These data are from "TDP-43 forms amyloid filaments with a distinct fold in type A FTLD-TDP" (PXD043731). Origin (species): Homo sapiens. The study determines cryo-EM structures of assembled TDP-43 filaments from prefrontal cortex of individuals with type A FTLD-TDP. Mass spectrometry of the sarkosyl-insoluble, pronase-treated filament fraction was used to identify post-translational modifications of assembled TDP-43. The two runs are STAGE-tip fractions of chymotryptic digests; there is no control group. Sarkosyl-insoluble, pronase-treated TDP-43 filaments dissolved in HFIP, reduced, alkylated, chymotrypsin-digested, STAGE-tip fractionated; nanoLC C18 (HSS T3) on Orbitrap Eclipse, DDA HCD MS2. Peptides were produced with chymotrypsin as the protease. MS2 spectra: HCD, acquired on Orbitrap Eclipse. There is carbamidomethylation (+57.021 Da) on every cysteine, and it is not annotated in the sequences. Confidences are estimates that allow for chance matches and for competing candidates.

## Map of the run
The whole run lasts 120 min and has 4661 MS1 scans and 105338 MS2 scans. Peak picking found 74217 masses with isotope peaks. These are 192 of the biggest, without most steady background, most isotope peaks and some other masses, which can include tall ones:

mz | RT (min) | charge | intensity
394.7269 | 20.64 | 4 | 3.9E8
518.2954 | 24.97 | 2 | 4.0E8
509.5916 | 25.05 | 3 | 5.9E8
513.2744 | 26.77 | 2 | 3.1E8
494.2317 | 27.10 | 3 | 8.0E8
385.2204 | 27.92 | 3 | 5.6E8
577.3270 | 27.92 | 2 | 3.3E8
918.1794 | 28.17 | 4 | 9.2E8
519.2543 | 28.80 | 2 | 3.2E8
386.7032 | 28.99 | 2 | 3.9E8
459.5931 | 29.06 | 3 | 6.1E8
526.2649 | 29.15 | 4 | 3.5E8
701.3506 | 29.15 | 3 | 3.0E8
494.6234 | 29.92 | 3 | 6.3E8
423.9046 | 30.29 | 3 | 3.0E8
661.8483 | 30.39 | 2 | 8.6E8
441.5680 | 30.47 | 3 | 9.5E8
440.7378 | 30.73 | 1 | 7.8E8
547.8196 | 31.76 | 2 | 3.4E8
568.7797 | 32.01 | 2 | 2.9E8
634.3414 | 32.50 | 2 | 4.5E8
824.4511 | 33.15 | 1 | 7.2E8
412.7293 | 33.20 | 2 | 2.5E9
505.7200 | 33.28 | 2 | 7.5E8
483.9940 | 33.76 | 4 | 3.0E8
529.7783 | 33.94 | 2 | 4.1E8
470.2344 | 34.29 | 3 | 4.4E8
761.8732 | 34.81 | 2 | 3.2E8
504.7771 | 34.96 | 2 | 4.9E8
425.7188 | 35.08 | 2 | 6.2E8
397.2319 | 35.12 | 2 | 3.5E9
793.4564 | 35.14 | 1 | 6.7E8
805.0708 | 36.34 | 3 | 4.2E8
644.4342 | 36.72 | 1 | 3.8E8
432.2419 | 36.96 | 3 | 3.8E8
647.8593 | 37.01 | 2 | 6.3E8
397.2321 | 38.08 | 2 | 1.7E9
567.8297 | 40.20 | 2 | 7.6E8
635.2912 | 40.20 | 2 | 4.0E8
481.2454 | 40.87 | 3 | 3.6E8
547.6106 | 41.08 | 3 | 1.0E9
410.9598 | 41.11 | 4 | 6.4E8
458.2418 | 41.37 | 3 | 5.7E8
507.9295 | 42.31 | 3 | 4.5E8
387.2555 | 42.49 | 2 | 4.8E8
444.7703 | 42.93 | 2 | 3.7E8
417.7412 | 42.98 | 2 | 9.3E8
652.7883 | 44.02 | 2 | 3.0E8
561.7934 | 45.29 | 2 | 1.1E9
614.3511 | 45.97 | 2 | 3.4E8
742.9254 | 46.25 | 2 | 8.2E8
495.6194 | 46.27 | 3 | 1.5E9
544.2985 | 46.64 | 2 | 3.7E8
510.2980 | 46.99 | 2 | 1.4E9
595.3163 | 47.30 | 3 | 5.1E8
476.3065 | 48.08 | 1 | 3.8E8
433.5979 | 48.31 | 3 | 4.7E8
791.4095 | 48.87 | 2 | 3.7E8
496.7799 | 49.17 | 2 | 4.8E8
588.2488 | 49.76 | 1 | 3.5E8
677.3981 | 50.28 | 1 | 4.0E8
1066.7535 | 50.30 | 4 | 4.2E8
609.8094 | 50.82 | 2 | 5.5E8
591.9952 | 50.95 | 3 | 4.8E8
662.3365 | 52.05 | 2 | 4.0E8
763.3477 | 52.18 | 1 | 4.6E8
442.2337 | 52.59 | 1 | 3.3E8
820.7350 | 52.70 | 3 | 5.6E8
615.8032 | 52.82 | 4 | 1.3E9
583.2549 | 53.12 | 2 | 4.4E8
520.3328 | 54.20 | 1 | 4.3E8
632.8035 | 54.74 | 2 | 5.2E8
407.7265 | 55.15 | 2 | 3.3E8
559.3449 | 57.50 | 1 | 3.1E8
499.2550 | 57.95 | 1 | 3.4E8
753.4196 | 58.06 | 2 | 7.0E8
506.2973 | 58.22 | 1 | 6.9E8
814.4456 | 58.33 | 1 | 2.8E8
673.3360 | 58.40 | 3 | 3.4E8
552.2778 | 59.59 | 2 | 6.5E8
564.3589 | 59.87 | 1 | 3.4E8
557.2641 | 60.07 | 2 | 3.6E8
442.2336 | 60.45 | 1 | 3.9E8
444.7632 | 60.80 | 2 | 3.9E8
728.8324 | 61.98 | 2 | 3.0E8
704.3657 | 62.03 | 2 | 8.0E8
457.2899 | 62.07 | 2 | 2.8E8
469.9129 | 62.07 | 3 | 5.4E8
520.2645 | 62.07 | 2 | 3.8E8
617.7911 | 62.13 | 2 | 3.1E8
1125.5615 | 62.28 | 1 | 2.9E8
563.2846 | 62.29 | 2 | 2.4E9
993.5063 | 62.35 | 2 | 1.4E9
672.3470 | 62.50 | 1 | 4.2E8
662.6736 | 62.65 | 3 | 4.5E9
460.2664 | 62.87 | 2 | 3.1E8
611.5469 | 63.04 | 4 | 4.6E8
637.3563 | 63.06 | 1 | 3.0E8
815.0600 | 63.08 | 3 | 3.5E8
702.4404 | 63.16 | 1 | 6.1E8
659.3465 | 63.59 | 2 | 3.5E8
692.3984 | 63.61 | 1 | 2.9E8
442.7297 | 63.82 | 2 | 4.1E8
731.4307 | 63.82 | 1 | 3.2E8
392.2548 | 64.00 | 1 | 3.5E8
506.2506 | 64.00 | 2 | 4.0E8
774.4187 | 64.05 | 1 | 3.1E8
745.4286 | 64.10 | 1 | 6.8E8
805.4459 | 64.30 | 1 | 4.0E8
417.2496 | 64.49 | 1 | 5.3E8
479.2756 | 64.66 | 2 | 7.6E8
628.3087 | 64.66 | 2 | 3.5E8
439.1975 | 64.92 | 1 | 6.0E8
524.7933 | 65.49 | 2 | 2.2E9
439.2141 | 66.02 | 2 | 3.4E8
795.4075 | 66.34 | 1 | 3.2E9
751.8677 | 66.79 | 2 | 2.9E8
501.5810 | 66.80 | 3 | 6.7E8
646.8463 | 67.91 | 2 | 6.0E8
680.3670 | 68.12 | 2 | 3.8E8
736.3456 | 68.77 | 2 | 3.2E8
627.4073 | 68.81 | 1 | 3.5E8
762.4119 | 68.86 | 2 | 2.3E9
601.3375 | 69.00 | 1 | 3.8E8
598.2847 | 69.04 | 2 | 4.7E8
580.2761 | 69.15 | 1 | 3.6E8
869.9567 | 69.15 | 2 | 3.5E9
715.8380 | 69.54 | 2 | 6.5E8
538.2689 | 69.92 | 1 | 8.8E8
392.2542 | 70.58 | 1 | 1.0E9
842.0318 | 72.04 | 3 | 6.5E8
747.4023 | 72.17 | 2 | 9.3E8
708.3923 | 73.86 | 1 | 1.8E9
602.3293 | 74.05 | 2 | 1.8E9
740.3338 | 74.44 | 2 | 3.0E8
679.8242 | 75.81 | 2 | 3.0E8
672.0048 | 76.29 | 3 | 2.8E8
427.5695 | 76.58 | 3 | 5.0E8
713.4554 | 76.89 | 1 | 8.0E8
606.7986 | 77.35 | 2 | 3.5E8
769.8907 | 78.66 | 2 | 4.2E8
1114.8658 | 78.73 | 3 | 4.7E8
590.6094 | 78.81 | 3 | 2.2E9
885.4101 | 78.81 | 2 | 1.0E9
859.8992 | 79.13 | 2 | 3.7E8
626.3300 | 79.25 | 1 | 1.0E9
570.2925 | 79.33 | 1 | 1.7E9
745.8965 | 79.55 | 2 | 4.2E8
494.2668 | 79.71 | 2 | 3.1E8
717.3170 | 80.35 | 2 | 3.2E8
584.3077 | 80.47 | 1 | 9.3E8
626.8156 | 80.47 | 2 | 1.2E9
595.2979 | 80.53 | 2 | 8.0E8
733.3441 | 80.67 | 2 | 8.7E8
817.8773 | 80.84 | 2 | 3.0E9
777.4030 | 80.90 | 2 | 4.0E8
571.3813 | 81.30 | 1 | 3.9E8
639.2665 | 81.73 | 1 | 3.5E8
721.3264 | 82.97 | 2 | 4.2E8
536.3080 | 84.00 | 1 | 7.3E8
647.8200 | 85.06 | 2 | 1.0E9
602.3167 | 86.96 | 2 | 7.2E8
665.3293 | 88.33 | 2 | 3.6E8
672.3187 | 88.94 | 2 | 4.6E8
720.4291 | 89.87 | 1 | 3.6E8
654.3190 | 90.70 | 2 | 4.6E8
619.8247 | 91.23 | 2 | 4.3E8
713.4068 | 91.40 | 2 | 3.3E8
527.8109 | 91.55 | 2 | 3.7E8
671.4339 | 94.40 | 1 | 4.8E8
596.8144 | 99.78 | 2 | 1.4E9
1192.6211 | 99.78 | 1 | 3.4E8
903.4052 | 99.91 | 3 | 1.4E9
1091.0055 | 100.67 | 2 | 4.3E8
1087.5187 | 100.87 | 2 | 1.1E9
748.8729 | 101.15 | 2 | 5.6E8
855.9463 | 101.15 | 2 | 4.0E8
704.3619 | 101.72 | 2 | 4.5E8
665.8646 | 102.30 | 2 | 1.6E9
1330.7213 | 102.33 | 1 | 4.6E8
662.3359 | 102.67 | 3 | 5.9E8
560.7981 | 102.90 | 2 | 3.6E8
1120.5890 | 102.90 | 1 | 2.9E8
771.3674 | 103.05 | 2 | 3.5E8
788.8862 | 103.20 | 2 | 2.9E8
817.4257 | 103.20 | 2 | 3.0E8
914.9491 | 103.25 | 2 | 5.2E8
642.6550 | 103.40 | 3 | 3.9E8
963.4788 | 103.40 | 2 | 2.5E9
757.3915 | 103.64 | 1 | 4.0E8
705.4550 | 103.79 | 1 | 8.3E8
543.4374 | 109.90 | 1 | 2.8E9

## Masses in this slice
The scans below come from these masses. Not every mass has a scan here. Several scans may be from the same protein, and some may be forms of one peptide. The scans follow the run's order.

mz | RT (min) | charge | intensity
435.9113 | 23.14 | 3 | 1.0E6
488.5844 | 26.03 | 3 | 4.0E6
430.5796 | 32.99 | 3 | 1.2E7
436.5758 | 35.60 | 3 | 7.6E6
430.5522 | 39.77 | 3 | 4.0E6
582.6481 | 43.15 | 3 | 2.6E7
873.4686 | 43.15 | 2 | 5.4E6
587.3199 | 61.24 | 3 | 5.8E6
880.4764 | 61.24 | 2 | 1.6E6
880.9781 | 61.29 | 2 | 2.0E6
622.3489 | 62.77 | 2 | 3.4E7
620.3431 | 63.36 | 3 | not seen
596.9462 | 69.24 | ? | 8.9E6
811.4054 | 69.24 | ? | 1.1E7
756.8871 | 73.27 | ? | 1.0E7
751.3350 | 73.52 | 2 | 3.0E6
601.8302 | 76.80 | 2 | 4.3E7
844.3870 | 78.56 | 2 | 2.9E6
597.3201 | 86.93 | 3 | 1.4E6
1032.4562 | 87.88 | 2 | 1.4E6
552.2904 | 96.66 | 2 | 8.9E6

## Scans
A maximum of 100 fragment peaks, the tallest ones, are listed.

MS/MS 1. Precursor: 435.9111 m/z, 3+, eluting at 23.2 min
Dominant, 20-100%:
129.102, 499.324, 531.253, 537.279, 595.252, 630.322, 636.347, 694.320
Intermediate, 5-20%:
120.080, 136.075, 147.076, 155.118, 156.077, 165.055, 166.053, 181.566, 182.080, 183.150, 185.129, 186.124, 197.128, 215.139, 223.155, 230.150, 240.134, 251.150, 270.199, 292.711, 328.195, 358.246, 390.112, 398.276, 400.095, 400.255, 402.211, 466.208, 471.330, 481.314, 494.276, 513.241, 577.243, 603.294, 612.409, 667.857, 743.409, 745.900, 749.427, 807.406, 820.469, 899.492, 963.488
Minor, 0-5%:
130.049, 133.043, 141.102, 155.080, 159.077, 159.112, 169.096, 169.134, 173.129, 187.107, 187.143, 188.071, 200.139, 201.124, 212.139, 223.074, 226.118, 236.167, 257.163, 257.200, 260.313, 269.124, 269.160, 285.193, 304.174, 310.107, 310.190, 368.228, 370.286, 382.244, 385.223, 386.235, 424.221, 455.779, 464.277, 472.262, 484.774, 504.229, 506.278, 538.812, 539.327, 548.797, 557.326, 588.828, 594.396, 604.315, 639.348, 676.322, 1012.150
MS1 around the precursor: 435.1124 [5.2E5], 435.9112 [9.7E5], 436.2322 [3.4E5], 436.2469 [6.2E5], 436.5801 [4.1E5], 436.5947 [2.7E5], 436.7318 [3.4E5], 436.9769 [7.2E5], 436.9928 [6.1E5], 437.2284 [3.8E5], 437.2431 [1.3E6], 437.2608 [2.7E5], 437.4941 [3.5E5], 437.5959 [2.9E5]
Labelled peaks:
m/z 159.08: y2-CH4SO+
m/z 166.05: y1+
m/z 187.14: a2+
m/z 197.13: b2-H2O+
m/z 215.14: b2+
m/z 223.07: y2+
m/z 285.19: internal-KGV
m/z 310.11: y3+
m/z 382.24: b4-H2O+
m/z 385.22: internal-VER
m/z 398.28: internal-KGVI
m/z 400.26: b4+
m/z 402.21: y4-CH4SO+
m/z 466.21: y4+
m/z 471.33: a5+
m/z 481.31: b5-H2O+
m/z 499.32: b5+
m/z 531.25: y5-CH4SO+
m/z 577.24: y5-H2O+
m/z 594.40: b6-H2O+
m/z 595.25: y5+
m/z 612.41: b6+
m/z 630.32: y6-CH4SO+
m/z 694.32: y6+
m/z 743.41: y7-CH4SO+
m/z 807.41: y7+
m/z 899.49: y9-CH4SO+
m/z 963.49: y9+
Rank 1: LTKGVIVERSGM[+15.9949]
Estimated confidence: 0.99
Close rivals: none close
Protein: Solute carrier family 12 member 5 (SLC12A5, Q9H2X9)

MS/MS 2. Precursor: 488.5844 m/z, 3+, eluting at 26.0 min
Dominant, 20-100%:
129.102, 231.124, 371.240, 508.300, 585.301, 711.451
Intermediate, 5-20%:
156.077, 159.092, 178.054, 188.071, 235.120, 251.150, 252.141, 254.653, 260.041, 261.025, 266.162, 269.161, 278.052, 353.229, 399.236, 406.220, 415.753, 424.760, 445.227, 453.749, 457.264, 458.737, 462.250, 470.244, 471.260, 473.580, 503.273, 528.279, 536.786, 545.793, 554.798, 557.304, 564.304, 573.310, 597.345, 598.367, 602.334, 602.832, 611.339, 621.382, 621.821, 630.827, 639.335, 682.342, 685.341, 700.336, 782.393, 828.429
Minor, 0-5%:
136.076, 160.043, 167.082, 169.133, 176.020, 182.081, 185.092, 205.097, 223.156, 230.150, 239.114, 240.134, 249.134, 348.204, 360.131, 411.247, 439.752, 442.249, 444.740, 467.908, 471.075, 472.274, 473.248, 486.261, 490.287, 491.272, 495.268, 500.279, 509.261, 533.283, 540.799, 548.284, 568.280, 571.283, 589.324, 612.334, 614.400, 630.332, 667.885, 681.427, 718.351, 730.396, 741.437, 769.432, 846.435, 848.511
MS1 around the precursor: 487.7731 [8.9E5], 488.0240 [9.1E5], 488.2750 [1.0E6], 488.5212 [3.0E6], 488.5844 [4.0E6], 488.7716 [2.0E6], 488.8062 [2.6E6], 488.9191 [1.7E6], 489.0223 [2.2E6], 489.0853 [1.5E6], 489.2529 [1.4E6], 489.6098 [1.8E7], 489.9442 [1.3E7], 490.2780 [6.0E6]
Labelled peaks:
m/z 159.09: imm(W)
m/z 205.10: y1+
m/z 371.24: a3+
m/z 399.24: b3+
m/z 458.74: b8++
m/z 509.26: b9++
m/z 528.28: b4+
m/z 548.28: y4+
m/z 557.30: a5+
m/z 564.30: b10-H2O++
m/z 568.28: b5-NH3+
m/z 573.31: b10++
m/z 585.30: b5+
m/z 621.82: b11-NH3++
m/z 630.33: b11++
m/z 685.34: y5+
m/z 782.39: y6+
Rank 1: RLEEGPPHTKNW
Estimated confidence: 0.99
Close rivals: none close
Protein: Solute carrier family 12 member 5 (SLC12A5, Q9H2X9) (or a close relative)

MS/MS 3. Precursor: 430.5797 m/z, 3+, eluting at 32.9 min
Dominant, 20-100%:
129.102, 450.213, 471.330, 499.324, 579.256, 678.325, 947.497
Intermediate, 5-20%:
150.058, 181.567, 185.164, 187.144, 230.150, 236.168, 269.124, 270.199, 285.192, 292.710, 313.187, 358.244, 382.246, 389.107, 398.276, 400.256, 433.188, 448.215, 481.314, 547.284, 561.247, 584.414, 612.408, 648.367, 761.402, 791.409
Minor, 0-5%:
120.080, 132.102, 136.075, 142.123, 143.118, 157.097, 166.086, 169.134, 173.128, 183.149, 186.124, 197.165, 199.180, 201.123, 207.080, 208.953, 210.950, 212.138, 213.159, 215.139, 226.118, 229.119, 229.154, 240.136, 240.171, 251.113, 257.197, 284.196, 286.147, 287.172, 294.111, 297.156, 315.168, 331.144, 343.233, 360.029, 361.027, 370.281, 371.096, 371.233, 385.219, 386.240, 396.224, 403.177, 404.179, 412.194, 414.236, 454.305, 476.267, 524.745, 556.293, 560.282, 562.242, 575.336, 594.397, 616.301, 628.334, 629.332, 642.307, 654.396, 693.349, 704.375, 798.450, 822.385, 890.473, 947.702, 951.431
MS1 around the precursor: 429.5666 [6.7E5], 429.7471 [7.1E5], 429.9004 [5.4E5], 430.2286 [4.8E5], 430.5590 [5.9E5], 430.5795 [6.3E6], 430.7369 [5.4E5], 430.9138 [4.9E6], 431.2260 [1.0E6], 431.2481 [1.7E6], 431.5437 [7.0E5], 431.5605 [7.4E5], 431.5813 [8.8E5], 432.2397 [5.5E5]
Relative to scan 1, this peptide measures about 15.99 Da lighter. Shared peaks include scan 1's b2+, b4+, b5+ and b6+. Shifted by that mass: scan 1's y1+ to 150.06, y2+ to 207.08, y3+ to 294.11, y4+ to 450.21, y5+ to 579.26.
Labelled peaks:
m/z 129.10: internal-GV-CO
m/z 150.06: y1+
m/z 157.10: internal-GV
m/z 185.16: internal-VI-CO
m/z 186.12: internal-KG
m/z 187.14: a2+
m/z 201.12: internal-VE-CO
m/z 207.08: y2+
m/z 212.14: internal-TK-H2O
m/z 213.16: internal-VI
m/z 215.14: b2+
m/z 229.12: internal-VE
m/z 230.15: internal-TK
m/z 285.19: internal-KGV
m/z 287.17: internal-TKG
m/z 294.11: y3+
m/z 343.23: b3+
m/z 382.25: b4-H2O+
m/z 385.22: internal-VER
m/z 386.24: internal-TKGV
m/z 398.28: internal-KGVI
m/z 400.26: b4+
m/z 433.19: y4-NH3+
m/z 450.21: y4+
m/z 471.33: a5+
m/z 481.31: b5-H2O+
m/z 499.32: b5+
m/z 561.25: y5-H2O+
m/z 579.26: y5+
m/z 584.41: a6+
m/z 594.40: b6-H2O+
m/z 612.41: b6+
m/z 678.33: y6+
m/z 791.41: y7+
m/z 890.47: y8+
m/z 947.50: y9+
Rank 1: LTKGVIVERSGM
Estimated confidence: 0.99
Close rivals: none close
Protein: Solute carrier family 12 member 5 (SLC12A5, Q9H2X9)

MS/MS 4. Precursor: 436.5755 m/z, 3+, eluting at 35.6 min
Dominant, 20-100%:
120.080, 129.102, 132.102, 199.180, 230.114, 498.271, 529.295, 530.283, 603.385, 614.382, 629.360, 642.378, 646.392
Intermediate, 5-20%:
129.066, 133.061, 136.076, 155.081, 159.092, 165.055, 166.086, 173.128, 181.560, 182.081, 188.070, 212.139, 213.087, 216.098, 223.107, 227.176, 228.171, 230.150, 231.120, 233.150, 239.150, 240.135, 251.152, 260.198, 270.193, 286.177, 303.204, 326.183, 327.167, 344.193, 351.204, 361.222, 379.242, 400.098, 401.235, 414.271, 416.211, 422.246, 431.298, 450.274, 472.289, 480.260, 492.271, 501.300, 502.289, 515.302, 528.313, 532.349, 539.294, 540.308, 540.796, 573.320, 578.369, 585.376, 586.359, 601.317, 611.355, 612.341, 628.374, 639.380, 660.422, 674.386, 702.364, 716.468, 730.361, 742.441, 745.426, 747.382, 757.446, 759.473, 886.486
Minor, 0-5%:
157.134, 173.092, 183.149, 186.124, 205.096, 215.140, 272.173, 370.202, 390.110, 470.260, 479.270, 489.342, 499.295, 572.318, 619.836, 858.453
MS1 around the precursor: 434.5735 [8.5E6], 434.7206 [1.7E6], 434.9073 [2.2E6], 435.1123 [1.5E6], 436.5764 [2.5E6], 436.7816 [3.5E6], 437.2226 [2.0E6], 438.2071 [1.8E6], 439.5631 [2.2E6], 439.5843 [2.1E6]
Labelled peaks:
m/z 120.08: imm(F)
m/z 166.09: y1+
m/z 205.10: y2-H2O+
m/z 223.11: y2+
m/z 270.19: b2+
m/z 351.20: y3+
m/z 401.24: b3+
m/z 450.27: y4+
m/z 470.26: b8-H2O++
m/z 479.27: b8++
m/z 530.28: b4+
m/z 573.32: a5+
m/z 578.37: y5+
m/z 601.32: b5+
m/z 702.36: a6+
m/z 730.36: b6+
m/z 858.45: b7+
Rank 1: RLMEAEKVKGF
Estimated confidence: 0.90
Close rivals: none close
Protein: Solute carrier family 12 member 5 (SLC12A5, Q9H2X9)

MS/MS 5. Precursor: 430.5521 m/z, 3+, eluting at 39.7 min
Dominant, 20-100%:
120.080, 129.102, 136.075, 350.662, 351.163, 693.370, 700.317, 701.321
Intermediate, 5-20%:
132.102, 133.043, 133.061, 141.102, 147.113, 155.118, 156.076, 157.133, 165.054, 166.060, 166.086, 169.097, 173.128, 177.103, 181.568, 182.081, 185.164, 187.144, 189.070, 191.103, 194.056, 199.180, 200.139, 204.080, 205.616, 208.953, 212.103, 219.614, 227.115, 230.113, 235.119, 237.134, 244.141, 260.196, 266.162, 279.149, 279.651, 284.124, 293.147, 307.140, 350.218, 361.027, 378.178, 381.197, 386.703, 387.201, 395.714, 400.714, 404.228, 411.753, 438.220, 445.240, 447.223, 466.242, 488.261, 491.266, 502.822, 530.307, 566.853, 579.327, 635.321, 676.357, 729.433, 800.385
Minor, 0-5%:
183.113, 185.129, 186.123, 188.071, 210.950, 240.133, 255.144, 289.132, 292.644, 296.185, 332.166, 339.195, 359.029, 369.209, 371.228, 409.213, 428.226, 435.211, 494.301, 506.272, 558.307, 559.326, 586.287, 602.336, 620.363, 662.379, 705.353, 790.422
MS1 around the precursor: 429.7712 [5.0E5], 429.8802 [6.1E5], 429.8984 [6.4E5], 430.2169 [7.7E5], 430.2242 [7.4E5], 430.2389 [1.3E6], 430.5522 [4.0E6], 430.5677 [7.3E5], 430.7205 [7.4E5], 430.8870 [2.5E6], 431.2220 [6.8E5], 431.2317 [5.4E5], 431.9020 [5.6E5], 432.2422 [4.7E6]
Labelled peaks:
m/z 120.08: imm(F)
m/z 132.10: y1+
m/z 133.04: imm(C(cam))
m/z 191.10: b3++
m/z 219.61: b4++
m/z 227.12: b2-NH3+
m/z 244.14: b2+
m/z 260.20: y2+
m/z 293.15: b5++
m/z 350.66: b6++
m/z 381.20: b3+
m/z 438.22: b4+
m/z 491.27: y4+
m/z 700.32: b6+
m/z 705.35: y6+
Rank 1: SRHGFDVCAKL
Estimated confidence: 0.99
Close rivals: none close
Protein: Solute carrier family 12 member 5 (SLC12A5, Q9H2X9)

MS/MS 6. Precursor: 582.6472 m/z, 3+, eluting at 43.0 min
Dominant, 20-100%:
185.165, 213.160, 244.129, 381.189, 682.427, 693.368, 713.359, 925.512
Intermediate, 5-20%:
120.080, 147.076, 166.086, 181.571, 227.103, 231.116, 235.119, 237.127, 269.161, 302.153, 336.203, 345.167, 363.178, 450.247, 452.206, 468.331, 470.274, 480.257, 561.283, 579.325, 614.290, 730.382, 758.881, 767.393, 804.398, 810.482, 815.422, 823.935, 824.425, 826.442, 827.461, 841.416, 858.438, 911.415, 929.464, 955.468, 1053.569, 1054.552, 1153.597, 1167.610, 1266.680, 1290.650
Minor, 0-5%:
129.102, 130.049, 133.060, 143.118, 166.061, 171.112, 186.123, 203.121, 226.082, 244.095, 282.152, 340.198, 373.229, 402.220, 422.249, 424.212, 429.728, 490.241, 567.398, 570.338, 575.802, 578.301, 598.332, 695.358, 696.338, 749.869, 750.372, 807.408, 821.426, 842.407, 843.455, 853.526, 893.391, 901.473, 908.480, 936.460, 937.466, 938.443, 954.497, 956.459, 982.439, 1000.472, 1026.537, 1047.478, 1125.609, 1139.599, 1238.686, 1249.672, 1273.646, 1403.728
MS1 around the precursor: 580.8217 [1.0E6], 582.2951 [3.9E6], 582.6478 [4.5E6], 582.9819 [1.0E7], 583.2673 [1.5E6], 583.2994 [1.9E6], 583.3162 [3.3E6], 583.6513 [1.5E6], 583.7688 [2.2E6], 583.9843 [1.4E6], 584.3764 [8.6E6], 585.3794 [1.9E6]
Labelled peaks:
m/z 130.05: y1-NH3+
m/z 147.08: y1+
m/z 185.17: a2+
m/z 213.16: b2+
m/z 227.10: y2-NH3+
m/z 235.12: internal-HP
m/z 244.10: internal-DQ
m/z 244.13: y2+
m/z 336.20: internal-VVH
m/z 363.18: y3-H2O+
m/z 381.19: y3+
m/z 450.25: internal-NVVH
m/z 468.33: b4+
m/z 470.27: internal-VRVD
m/z 480.26: y4+
m/z 567.40: b5+
m/z 575.80: b10-NH3++
m/z 579.33: y5+
m/z 682.43: b6+
m/z 693.37: y6+
m/z 758.88: y13-NH3++
m/z 767.39: y13++
m/z 804.40: y7-NH3+
m/z 810.48: b7+
m/z 815.42: y14-NH3++
m/z 821.43: y7+
m/z 823.94: y14++
m/z 908.48: b8-NH3+
m/z 925.51: b8+
m/z 936.46: y8+
m/z 1047.48: y9-NH3+
m/z 1053.57: b9+
m/z 1167.61: b10+
m/z 1238.69: a11+
m/z 1266.68: b11+
Rank 1: VLVRVDQDQNVVHPQ
Estimated confidence: 0.99
Close rivals: none close
Protein: Solute carrier family 12 member 5 (SLC12A5, Q9H2X9)

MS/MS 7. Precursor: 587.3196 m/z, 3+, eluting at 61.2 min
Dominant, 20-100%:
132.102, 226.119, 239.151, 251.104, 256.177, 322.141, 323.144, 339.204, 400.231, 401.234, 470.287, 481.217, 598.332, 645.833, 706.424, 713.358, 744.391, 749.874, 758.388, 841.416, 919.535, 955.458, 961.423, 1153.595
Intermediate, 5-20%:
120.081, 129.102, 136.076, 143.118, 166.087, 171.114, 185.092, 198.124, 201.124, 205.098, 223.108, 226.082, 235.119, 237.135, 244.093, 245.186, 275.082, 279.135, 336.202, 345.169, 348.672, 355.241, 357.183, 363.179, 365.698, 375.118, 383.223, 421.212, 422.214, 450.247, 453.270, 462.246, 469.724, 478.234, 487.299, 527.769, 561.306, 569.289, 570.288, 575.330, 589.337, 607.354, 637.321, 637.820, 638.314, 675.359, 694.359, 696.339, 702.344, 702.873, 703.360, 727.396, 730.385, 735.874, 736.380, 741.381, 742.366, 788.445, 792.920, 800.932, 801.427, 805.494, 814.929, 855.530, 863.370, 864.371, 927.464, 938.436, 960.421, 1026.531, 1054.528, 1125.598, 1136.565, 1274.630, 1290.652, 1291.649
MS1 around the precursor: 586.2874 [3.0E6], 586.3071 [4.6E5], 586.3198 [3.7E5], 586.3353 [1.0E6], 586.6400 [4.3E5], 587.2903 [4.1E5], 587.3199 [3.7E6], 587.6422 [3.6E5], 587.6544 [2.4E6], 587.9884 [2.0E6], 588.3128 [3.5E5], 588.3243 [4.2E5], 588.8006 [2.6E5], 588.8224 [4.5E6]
Labelled peaks:
m/z 120.08: b2-NH3++
m/z 132.10: y1+
m/z 198.12: internal-PQ-CO
m/z 226.12: internal-PQ
m/z 235.12: internal-HP
m/z 237.14: internal-VH
m/z 239.15: b2-NH3+
m/z 244.09: internal-DQ
m/z 245.19: y2+
m/z 256.18: b2+
m/z 336.20: internal-VVH
m/z 339.20: internal-PQL
m/z 348.67: b6-NH3++
m/z 355.24: b3+
m/z 357.18: b6++
m/z 363.18: internal-HPQ
m/z 421.21: b7++
m/z 450.25: internal-NVVH
m/z 453.27: y4-NH3+
m/z 462.25: internal-VHPQ
m/z 469.72: b8-NH3++
m/z 478.23: b8++
m/z 527.77: b9++
m/z 598.33: b5+
m/z 607.35: y5+
m/z 637.32: b11-NH3++
m/z 637.82: b11-NH3++ isotope
m/z 645.83: b11++
m/z 694.36: b12++
m/z 696.34: b6-NH3+
m/z 703.36: y12++
m/z 706.42: y6+
m/z 713.36: b6+
m/z 749.87: b13-NH3++
m/z 758.39: b13++
m/z 805.49: y7+
m/z 814.93: b14++
m/z 841.42: b7+
m/z 919.54: y8+
m/z 927.46: a8+
m/z 938.44: b8-NH3+
m/z 955.46: b8+
m/z 1026.53: a9+
m/z 1054.53: b9+
m/z 1125.60: a10+
m/z 1136.57: b10-NH3+
m/z 1153.60: b10+
m/z 1290.65: b11+
m/z 1291.65: b11+ isotope
Rank 1: VRVDQDQNVVHPQLL
Estimated confidence: 0.98
Close rivals: none close
Protein: Solute carrier family 12 member 5 (SLC12A5, Q9H2X9)

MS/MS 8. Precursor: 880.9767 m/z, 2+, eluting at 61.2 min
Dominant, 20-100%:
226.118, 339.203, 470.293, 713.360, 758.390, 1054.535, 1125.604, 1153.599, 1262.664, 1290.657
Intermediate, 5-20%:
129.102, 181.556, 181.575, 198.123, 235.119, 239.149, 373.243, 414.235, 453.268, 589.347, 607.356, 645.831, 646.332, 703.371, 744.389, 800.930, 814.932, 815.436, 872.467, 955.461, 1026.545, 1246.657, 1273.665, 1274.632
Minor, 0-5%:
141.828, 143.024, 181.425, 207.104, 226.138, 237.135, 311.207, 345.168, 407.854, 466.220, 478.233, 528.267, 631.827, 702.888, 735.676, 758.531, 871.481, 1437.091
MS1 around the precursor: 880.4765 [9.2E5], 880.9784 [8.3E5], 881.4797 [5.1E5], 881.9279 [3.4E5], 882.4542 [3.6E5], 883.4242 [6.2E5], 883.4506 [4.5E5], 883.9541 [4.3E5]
Labelled peaks:
m/z 198.12: internal-PQ-CO
m/z 226.12: internal-PQ
m/z 235.12: internal-HP
m/z 237.14: internal-VH
m/z 239.15: b2-NH3+
m/z 339.20: internal-PQL
m/z 373.24: y3+
m/z 453.27: y4-NH3+
m/z 470.29: y4+
m/z 478.23: b8++
m/z 607.36: y5+
m/z 645.83: b11++
m/z 646.33: b11++ isotope
m/z 713.36: b6+
m/z 744.39: y13-NH3++
m/z 758.39: b13++
m/z 814.93: b14++
m/z 815.44: b14++ isotope
m/z 871.48: precursor-H2O++
m/z 955.46: b8+
m/z 1054.54: b9+
m/z 1125.60: a10+
m/z 1153.60: b10+
m/z 1262.66: a11+
m/z 1273.67: y11-NH3+
m/z 1290.66: b11+
Rank 1: VRVDQDQNVVHPQLL isolated at M+1
Estimated confidence: 0.99
Close rivals: none close
Protein: Solute carrier family 12 member 5 (SLC12A5, Q9H2X9)

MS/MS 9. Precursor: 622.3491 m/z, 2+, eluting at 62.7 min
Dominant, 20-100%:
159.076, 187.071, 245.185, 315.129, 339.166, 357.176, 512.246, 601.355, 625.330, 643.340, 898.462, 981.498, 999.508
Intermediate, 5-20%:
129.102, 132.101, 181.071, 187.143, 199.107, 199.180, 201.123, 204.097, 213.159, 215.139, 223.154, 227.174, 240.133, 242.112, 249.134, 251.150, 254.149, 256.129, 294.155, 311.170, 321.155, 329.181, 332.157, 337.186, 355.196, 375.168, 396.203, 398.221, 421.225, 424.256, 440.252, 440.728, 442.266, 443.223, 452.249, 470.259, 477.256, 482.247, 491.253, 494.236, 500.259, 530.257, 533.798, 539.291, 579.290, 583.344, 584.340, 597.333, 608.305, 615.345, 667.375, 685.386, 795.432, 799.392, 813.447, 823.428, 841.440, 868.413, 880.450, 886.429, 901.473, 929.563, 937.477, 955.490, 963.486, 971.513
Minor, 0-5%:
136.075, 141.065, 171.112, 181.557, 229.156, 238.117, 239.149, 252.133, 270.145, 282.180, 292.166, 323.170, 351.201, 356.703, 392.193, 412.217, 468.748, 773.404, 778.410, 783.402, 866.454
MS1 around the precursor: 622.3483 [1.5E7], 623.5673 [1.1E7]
Labelled peaks:
m/z 132.10: y1+
m/z 159.08: a2+
m/z 171.11: internal-PT-CO
m/z 187.07: b2+
m/z 187.14: internal-TI-CO
m/z 199.11: internal-PT
m/z 201.12: internal-SI
m/z 215.14: internal-TI
m/z 227.17: y2-H2O+
m/z 238.12: internal-PTG-H2O
m/z 245.19: y2+
m/z 256.13: internal-PTG
m/z 315.13: b3+
m/z 357.18: internal-PTGT
m/z 412.22: b8-H2O++
m/z 421.23: b8++
m/z 440.73: b9-H2O++
m/z 443.22: b4+
m/z 470.26: internal-PTGTI
m/z 491.25: b10-H2O++
m/z 500.26: b10++
m/z 512.25: b5-H2O+
m/z 530.26: b5+
m/z 583.34: y6-H2O+
m/z 601.36: y6+
m/z 615.35: a6+
m/z 625.33: b6-H2O+
m/z 643.34: b6+
m/z 813.45: a8+
m/z 823.43: b8-H2O+
m/z 841.44: b8+
m/z 880.45: b9-H2O+
m/z 898.46: b9+
m/z 929.56: y9+
m/z 971.51: a10+
m/z 981.50: b10-H2O+
m/z 999.51: b10+
Rank 1: DAQKSIPTGTIL
Estimated confidence: 0.99
Close rivals: none close
Protein: Solute carrier family 12 member 5 (SLC12A5, Q9H2X9) (or a close relative)

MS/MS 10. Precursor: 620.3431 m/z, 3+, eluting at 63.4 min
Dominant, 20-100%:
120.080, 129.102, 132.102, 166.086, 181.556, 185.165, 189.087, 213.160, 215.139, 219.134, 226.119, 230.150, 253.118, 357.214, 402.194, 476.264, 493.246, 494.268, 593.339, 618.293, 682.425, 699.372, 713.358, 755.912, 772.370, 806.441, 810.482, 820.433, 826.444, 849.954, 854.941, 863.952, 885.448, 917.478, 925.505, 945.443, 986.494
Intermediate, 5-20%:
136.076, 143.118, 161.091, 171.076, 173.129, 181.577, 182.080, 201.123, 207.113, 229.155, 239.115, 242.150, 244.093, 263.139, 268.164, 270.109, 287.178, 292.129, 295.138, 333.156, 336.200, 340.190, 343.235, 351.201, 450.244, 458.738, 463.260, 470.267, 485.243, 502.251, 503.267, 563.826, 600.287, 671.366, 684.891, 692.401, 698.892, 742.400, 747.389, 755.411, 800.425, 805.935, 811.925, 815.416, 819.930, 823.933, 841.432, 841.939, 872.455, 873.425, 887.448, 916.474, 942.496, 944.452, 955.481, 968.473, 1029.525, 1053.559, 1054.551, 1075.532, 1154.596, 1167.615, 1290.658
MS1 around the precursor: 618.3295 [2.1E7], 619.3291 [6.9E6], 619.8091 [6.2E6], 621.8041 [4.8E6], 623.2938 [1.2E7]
Compared with scan 6, this peptide measures about 113.09 Da heavier. Recurring here: that scan's b2+, b6+, b7+, b8+, b9+ and b10+. Moved by the same mass: that scan's y2+ to 357.21 (y3+ here), y3+ to 494.27 (y4+ here), y4+ to 593.34 (y5+ here), y5+ to 692.40 (y6+ here), y6+ to 806.44 (y7+ here).
Labelled peaks:
m/z 132.10: y1+
m/z 185.17: a2+
m/z 213.16: b2+
m/z 242.15: y2-H2O+
m/z 336.20: internal-VVH
m/z 340.19: y3-NH3+
m/z 357.21: y3+
m/z 450.24: internal-NVVH
m/z 463.26: b8++
m/z 476.26: y4-H2O+
m/z 494.27: y4+
m/z 593.34: y5+
m/z 682.43: b6+
m/z 692.40: y6+
m/z 800.43: b14++
m/z 806.44: y7+
m/z 810.48: b7+
m/z 815.42: y14-NH3++
m/z 823.93: y14++
m/z 917.48: y8-NH3+
m/z 925.51: b8+
m/z 1053.56: b9+
m/z 1167.62: b10+
Rank 1: VLVRVDQDQNVVHPQL
Estimated confidence: 0.99
Close rivals: none close
Protein: Solute carrier family 12 member 5 (SLC12A5, Q9H2X9)

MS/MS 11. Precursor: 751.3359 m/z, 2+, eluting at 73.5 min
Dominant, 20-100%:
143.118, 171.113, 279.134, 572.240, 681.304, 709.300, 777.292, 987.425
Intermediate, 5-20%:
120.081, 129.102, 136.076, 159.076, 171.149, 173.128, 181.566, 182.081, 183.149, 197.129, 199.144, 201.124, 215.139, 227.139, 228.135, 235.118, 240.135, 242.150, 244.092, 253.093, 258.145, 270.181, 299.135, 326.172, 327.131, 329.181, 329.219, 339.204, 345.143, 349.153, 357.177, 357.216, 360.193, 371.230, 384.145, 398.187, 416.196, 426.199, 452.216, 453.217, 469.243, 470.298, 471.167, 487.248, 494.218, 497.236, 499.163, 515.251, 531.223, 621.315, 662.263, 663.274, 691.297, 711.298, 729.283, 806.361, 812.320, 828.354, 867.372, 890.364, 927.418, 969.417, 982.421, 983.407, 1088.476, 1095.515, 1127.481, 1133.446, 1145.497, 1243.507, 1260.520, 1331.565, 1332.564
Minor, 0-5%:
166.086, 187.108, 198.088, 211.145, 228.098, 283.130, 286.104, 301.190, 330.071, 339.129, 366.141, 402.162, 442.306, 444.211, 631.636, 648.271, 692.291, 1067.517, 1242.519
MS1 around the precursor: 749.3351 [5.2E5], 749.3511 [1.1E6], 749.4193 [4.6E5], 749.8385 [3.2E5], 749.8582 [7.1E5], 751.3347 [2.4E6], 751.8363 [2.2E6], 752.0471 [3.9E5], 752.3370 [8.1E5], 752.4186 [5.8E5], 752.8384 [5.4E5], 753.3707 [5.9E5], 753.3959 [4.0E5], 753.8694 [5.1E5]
Labelled peaks:
m/z 136.08: imm(Y)
m/z 143.12: a2+
m/z 159.08: internal-GT
m/z 171.11: b2+
m/z 182.08: y1+
m/z 183.15: internal-PI-CO
m/z 211.15: internal-PI
m/z 235.12: internal-HP
m/z 242.15: b3+
m/z 244.09: internal-ADG
m/z 253.09: internal-DH
m/z 279.13: y2+
m/z 326.17: internal-PID
m/z 329.18: a4+
m/z 345.14: internal-ADGT
m/z 357.18: b4+
m/z 416.20: y3+
m/z 494.22: y8++
m/z 497.24: b6-H2O+
m/z 499.16: internal-DMDH
m/z 515.25: b6+
m/z 531.22: y4+
m/z 572.24: internal-PIDMD
m/z 662.26: y5+
m/z 709.30: internal-PIDMDH
m/z 777.29: y6+
m/z 890.36: y7+
m/z 969.42: y8-H2O+
m/z 987.43: y8+
m/z 1088.48: y9+
m/z 1127.48: y10-H2O+
m/z 1145.50: y10+
m/z 1242.52: y11-H2O+
m/z 1260.52: y11+
m/z 1331.57: y12+
m/z 1332.56: y12+ isotope
Rank 1: GLADGTPIDMDHPY
Estimated confidence: 0.99
Close rivals: none close
Protein: Solute carrier family 12 member 5 (SLC12A5, Q9H2X9)

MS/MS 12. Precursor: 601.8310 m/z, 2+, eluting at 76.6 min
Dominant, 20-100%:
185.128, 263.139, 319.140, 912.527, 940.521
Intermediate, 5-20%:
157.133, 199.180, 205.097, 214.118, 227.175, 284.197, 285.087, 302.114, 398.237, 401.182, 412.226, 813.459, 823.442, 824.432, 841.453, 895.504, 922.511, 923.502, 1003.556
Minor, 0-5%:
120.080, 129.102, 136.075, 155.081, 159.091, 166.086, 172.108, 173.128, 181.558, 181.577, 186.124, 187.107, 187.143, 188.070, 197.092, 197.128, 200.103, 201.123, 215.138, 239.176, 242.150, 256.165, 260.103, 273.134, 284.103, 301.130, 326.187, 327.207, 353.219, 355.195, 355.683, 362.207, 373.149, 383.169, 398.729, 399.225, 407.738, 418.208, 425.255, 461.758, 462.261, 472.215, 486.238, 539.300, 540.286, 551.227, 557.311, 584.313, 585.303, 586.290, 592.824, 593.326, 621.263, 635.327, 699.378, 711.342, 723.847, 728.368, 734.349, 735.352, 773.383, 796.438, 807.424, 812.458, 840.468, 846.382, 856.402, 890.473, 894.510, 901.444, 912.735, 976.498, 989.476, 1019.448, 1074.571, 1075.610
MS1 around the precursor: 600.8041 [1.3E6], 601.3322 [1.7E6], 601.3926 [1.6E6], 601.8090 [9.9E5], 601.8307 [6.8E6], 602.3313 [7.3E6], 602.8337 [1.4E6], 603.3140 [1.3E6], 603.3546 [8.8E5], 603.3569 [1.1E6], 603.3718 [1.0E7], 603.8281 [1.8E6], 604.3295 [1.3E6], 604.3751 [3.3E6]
Labelled peaks:
m/z 120.08: imm(F)
m/z 157.13: internal-AI-CO
m/z 166.09: y1+
m/z 172.11: a2+
m/z 173.13: internal-IS-CO
m/z 185.13: internal-AI
m/z 197.13: internal-VP
m/z 200.10: b2+
m/z 201.12: internal-IS
m/z 263.14: y2+
m/z 355.68: b7-H2O++
m/z 362.21: y3+
m/z 412.23: b8-H2O++
m/z 461.76: b9-H2O++
m/z 462.26: b9-H2O++ isotope
m/z 592.82: precursor-H2O++
m/z 711.34: b7-NH3+
m/z 728.37: b7+
m/z 813.46: a8+
m/z 823.44: b8-H2O+
m/z 824.43: b8-NH3+
m/z 841.45: b8+
m/z 890.47: y8+
m/z 912.53: a9+
m/z 922.51: b9-H2O+
m/z 923.50: b9-NH3+
m/z 940.52: b9+
m/z 1003.56: y9+
Rank 1: QAISRDGIVPF
Estimated confidence: 0.95
Close rivals: none close
Protein: Solute carrier family 12 member 5 (SLC12A5, Q9H2X9)

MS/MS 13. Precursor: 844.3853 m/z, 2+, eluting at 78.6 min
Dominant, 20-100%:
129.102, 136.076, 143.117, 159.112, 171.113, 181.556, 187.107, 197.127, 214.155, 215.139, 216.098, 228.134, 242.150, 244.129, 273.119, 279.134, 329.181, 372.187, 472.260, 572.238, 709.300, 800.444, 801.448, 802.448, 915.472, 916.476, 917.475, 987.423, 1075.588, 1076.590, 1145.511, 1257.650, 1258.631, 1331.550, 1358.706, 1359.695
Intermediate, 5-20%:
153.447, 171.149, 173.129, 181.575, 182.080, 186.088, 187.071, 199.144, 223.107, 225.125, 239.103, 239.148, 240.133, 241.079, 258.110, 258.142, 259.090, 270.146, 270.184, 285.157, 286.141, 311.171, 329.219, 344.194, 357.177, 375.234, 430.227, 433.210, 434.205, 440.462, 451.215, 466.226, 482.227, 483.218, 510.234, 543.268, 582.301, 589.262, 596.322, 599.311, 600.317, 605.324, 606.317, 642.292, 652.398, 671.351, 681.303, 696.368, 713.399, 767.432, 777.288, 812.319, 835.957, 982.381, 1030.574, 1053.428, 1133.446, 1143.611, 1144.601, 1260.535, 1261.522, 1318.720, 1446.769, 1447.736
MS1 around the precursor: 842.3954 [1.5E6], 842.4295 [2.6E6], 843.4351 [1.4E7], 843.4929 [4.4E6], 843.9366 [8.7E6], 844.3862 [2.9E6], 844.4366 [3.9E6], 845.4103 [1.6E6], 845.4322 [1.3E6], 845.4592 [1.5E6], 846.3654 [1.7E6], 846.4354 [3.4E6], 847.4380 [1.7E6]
Against scan 11, the neutral mass is about 186.10 Da heavier. Shared peaks include scan 11's y1+, y2+, y6+, y8+, y10+, y11+ and y12+. Shifted by that mass: scan 11's b4+ to 543.27 (b6+ here).
Labelled peaks:
m/z 136.08: imm(Y)
m/z 159.11: a2+
m/z 182.08: y1+
m/z 187.11: b2+
m/z 244.13: b3+
m/z 279.13: y2+
m/z 543.27: b6+
m/z 777.29: y6+
m/z 987.42: y8+
m/z 1145.51: y10+
m/z 1260.54: y11+
m/z 1331.55: y12+
Rank 1: SVGLADGTPIDMDHPY
Estimated confidence: 0.99
Close rivals: none close
Protein: Solute carrier family 12 member 5 (SLC12A5, Q9H2X9)

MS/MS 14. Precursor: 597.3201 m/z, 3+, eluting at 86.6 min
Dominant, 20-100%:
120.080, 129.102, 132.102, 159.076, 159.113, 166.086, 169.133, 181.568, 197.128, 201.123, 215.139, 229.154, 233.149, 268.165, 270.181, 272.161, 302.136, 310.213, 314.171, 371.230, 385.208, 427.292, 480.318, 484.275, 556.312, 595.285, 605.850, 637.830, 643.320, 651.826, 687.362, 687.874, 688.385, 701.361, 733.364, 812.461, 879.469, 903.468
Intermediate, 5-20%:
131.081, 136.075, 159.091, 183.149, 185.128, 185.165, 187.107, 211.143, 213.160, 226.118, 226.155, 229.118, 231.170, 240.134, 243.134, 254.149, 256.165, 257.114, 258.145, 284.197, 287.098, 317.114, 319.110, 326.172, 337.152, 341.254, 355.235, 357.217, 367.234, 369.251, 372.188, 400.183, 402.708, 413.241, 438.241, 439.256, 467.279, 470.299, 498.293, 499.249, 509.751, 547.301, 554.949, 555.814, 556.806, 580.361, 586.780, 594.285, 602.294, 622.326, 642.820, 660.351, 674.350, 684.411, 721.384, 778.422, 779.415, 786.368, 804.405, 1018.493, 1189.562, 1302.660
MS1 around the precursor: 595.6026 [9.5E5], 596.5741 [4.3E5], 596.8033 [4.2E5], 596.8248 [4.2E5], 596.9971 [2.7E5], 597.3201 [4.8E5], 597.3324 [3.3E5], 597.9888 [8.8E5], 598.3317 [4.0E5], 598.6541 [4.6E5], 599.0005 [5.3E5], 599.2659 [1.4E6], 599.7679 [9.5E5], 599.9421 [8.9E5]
Labelled peaks:
m/z 120.08: imm(F)
m/z 132.10: y1+
m/z 215.14: y2-H2O+
m/z 233.15: y2+
m/z 240.13: internal-VGT-H2O
m/z 256.17: internal-VVG
m/z 258.15: internal-VGT
m/z 272.16: y3-H2O+
m/z 287.10: internal-N[+0.9840]GN
m/z 357.22: internal-VVGT
m/z 369.25: internal-LVVG
m/z 371.23: y4-H2O+
m/z 400.18: internal-N[+0.9840]GNL
m/z 402.71: b7++
m/z 470.30: y5-H2O+
m/z 509.75: b9++
m/z 547.30: b4+
m/z 586.78: b11-NH3++
m/z 595.29: b11++
m/z 642.82: b12-H2O++
m/z 643.32: b12-NH3++
m/z 651.83: b12++
m/z 701.36: b13++
m/z 733.36: b6+
m/z 779.42: b15++
m/z 804.41: b7+
m/z 903.47: b8+
m/z 1018.49: b9+
m/z 1189.56: b11+
m/z 1302.66: b12+
Rank 1: RDKFGEAVN[+0.9840]GNLVVGTL
Estimated confidence: 0.99
Close rivals: none close
Protein: Solute carrier family 12 member 5 (SLC12A5, Q9H2X9)

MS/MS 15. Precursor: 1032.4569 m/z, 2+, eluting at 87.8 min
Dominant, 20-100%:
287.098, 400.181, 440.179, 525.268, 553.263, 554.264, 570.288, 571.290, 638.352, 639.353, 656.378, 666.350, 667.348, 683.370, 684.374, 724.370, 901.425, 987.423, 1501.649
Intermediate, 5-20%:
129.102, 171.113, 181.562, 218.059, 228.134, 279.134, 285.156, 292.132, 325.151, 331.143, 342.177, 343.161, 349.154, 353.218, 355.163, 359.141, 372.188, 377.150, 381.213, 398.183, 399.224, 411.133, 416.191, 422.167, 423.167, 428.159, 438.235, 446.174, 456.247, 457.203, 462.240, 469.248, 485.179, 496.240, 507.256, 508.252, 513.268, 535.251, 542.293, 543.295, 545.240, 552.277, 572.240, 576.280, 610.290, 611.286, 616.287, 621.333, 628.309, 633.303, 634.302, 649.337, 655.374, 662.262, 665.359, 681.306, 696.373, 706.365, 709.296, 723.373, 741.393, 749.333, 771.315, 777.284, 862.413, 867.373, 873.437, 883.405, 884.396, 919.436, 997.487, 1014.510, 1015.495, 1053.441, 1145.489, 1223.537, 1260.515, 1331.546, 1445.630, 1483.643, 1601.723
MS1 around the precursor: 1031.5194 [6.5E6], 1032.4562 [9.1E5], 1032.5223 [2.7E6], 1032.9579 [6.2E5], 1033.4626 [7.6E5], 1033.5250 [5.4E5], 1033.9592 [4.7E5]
Compared with scan 13, this peptide measures about 376.14 Da heavier. The peaks in common include that scan's y2+, y6+, y8+, y10+, y11+ and y12+.
Labelled peaks:
m/z 279.13: y2+
m/z 349.15: a4+
m/z 359.14: b4-H2O+
m/z 377.15: b4+
m/z 398.18: y3-H2O+
m/z 416.19: y3+
m/z 446.17: b5-H2O+
m/z 545.24: b6-H2O+
m/z 662.26: y5+
m/z 777.28: y6+
m/z 884.40: b18-H2O++
m/z 987.42: y8+
m/z 1145.49: y10+
m/z 1260.52: y11+
m/z 1331.55: y12+
m/z 1483.64: y14-H2O+
m/z 1501.65: y14+
Rank 1: SGMTSVGLADGTPIDMDHPY
Estimated confidence: 0.99
Close rivals: none close
Protein: Solute carrier family 12 member 5 (SLC12A5, Q9H2X9)

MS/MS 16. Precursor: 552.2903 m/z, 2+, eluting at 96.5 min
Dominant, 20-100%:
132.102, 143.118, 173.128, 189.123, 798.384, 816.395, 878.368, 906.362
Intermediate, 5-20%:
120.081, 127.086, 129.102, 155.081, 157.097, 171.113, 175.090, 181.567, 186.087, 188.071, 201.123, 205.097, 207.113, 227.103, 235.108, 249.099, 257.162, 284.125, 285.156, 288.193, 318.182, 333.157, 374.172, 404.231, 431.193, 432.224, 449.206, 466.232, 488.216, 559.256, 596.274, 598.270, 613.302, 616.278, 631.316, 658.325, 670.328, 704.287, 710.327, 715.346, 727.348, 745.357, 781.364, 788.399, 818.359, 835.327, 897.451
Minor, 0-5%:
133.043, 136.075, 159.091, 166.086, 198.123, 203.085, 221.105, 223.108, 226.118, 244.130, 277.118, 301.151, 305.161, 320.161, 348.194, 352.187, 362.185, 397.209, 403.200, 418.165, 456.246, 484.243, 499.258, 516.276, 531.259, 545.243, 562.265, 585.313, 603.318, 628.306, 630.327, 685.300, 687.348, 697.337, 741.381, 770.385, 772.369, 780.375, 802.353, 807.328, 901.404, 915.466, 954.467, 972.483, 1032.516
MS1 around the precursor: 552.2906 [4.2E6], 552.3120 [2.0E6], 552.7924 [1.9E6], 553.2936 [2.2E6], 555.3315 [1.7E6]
Labelled peaks:
m/z 120.08: imm(F)
m/z 132.10: y1+
m/z 171.11: y2-H2O+
m/z 173.13: a2+
m/z 186.09: internal-GGA
m/z 189.12: y2+
m/z 201.12: b2+
m/z 284.13: internal-GPE
m/z 285.16: internal-GGAV
m/z 288.19: y3+
m/z 333.16: internal-FGGA
m/z 374.17: internal-PEF
m/z 397.21: internal-LGPE
m/z 431.19: internal-GPEF
m/z 456.25: a5+
m/z 466.23: b5-H2O+
m/z 484.24: b5+
m/z 488.22: internal-PEFGG
m/z 559.26: internal-PEFGGA
m/z 603.32: a6+
m/z 613.30: b6-H2O+
m/z 631.32: b6+
m/z 670.33: b7-H2O+
m/z 727.35: b8-H2O+
m/z 745.36: b8+
m/z 788.40: a9+
m/z 798.38: b9-H2O+
m/z 816.40: b9+
m/z 897.45: b10-H2O+
m/z 915.47: b10+
m/z 954.47: b11-H2O+
m/z 972.48: b11+
Rank 1: SLGPEFGGAVGL
Estimated confidence: 0.99
Close rivals: none close
Protein: Solute carrier family 12 member 5 (SLC12A5, Q9H2X9) (or a close relative)

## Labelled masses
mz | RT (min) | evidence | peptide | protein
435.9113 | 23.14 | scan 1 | LTKGVIVERSGM[+15.9949] | SLC12A5
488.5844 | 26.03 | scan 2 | RLEEGPPHTKNW | SLC12A5 (or a close relative)
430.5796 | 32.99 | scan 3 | LTKGVIVERSGM | SLC12A5
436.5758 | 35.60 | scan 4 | RLMEAEKVKGF | SLC12A5
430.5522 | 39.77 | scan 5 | SRHGFDVCAKL | SLC12A5
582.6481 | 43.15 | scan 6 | VLVRVDQDQNVVHPQ | SLC12A5
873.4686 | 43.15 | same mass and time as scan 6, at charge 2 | VLVRVDQDQNVVHPQ | SLC12A5
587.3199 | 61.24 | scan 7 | VRVDQDQNVVHPQLL | SLC12A5
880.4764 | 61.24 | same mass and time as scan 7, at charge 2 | VRVDQDQNVVHPQLL | SLC12A5
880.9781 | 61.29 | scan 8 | VRVDQDQNVVHPQLL isolated at M+1 | SLC12A5
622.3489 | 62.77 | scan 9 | DAQKSIPTGTIL | SLC12A5 (or a close relative)
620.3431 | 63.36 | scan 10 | VLVRVDQDQNVVHPQL | SLC12A5
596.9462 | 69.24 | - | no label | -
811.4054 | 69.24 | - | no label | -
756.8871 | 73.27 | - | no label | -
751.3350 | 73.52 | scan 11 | GLADGTPIDMDHPY | SLC12A5
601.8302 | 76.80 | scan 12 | QAISRDGIVPF | SLC12A5
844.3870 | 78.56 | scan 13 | SVGLADGTPIDMDHPY | SLC12A5
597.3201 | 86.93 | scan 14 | RDKFGEAVN[+0.9840]GNLVVGTL | SLC12A5
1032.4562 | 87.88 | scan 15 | SGMTSVGLADGTPIDMDHPY | SLC12A5
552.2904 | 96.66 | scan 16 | SLGPEFGGAVGL | SLC12A5 (or a close relative)

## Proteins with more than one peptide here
- Scans 1, 2, 3, 4, 5, 6, 7, 8, 9, 10, 11, 12, 13, 14, 15 and 16: 14 peptides of Solute carrier family 12 member 5 (SLC12A5, Q9H2X9). These scans cover residues 194-205, 318-328, 386-414, 449-460, 486-502, 534-544, 682-693, 699-715 and 754-764 of its 1139 residues. 3 of the peptides could also come from a close relative.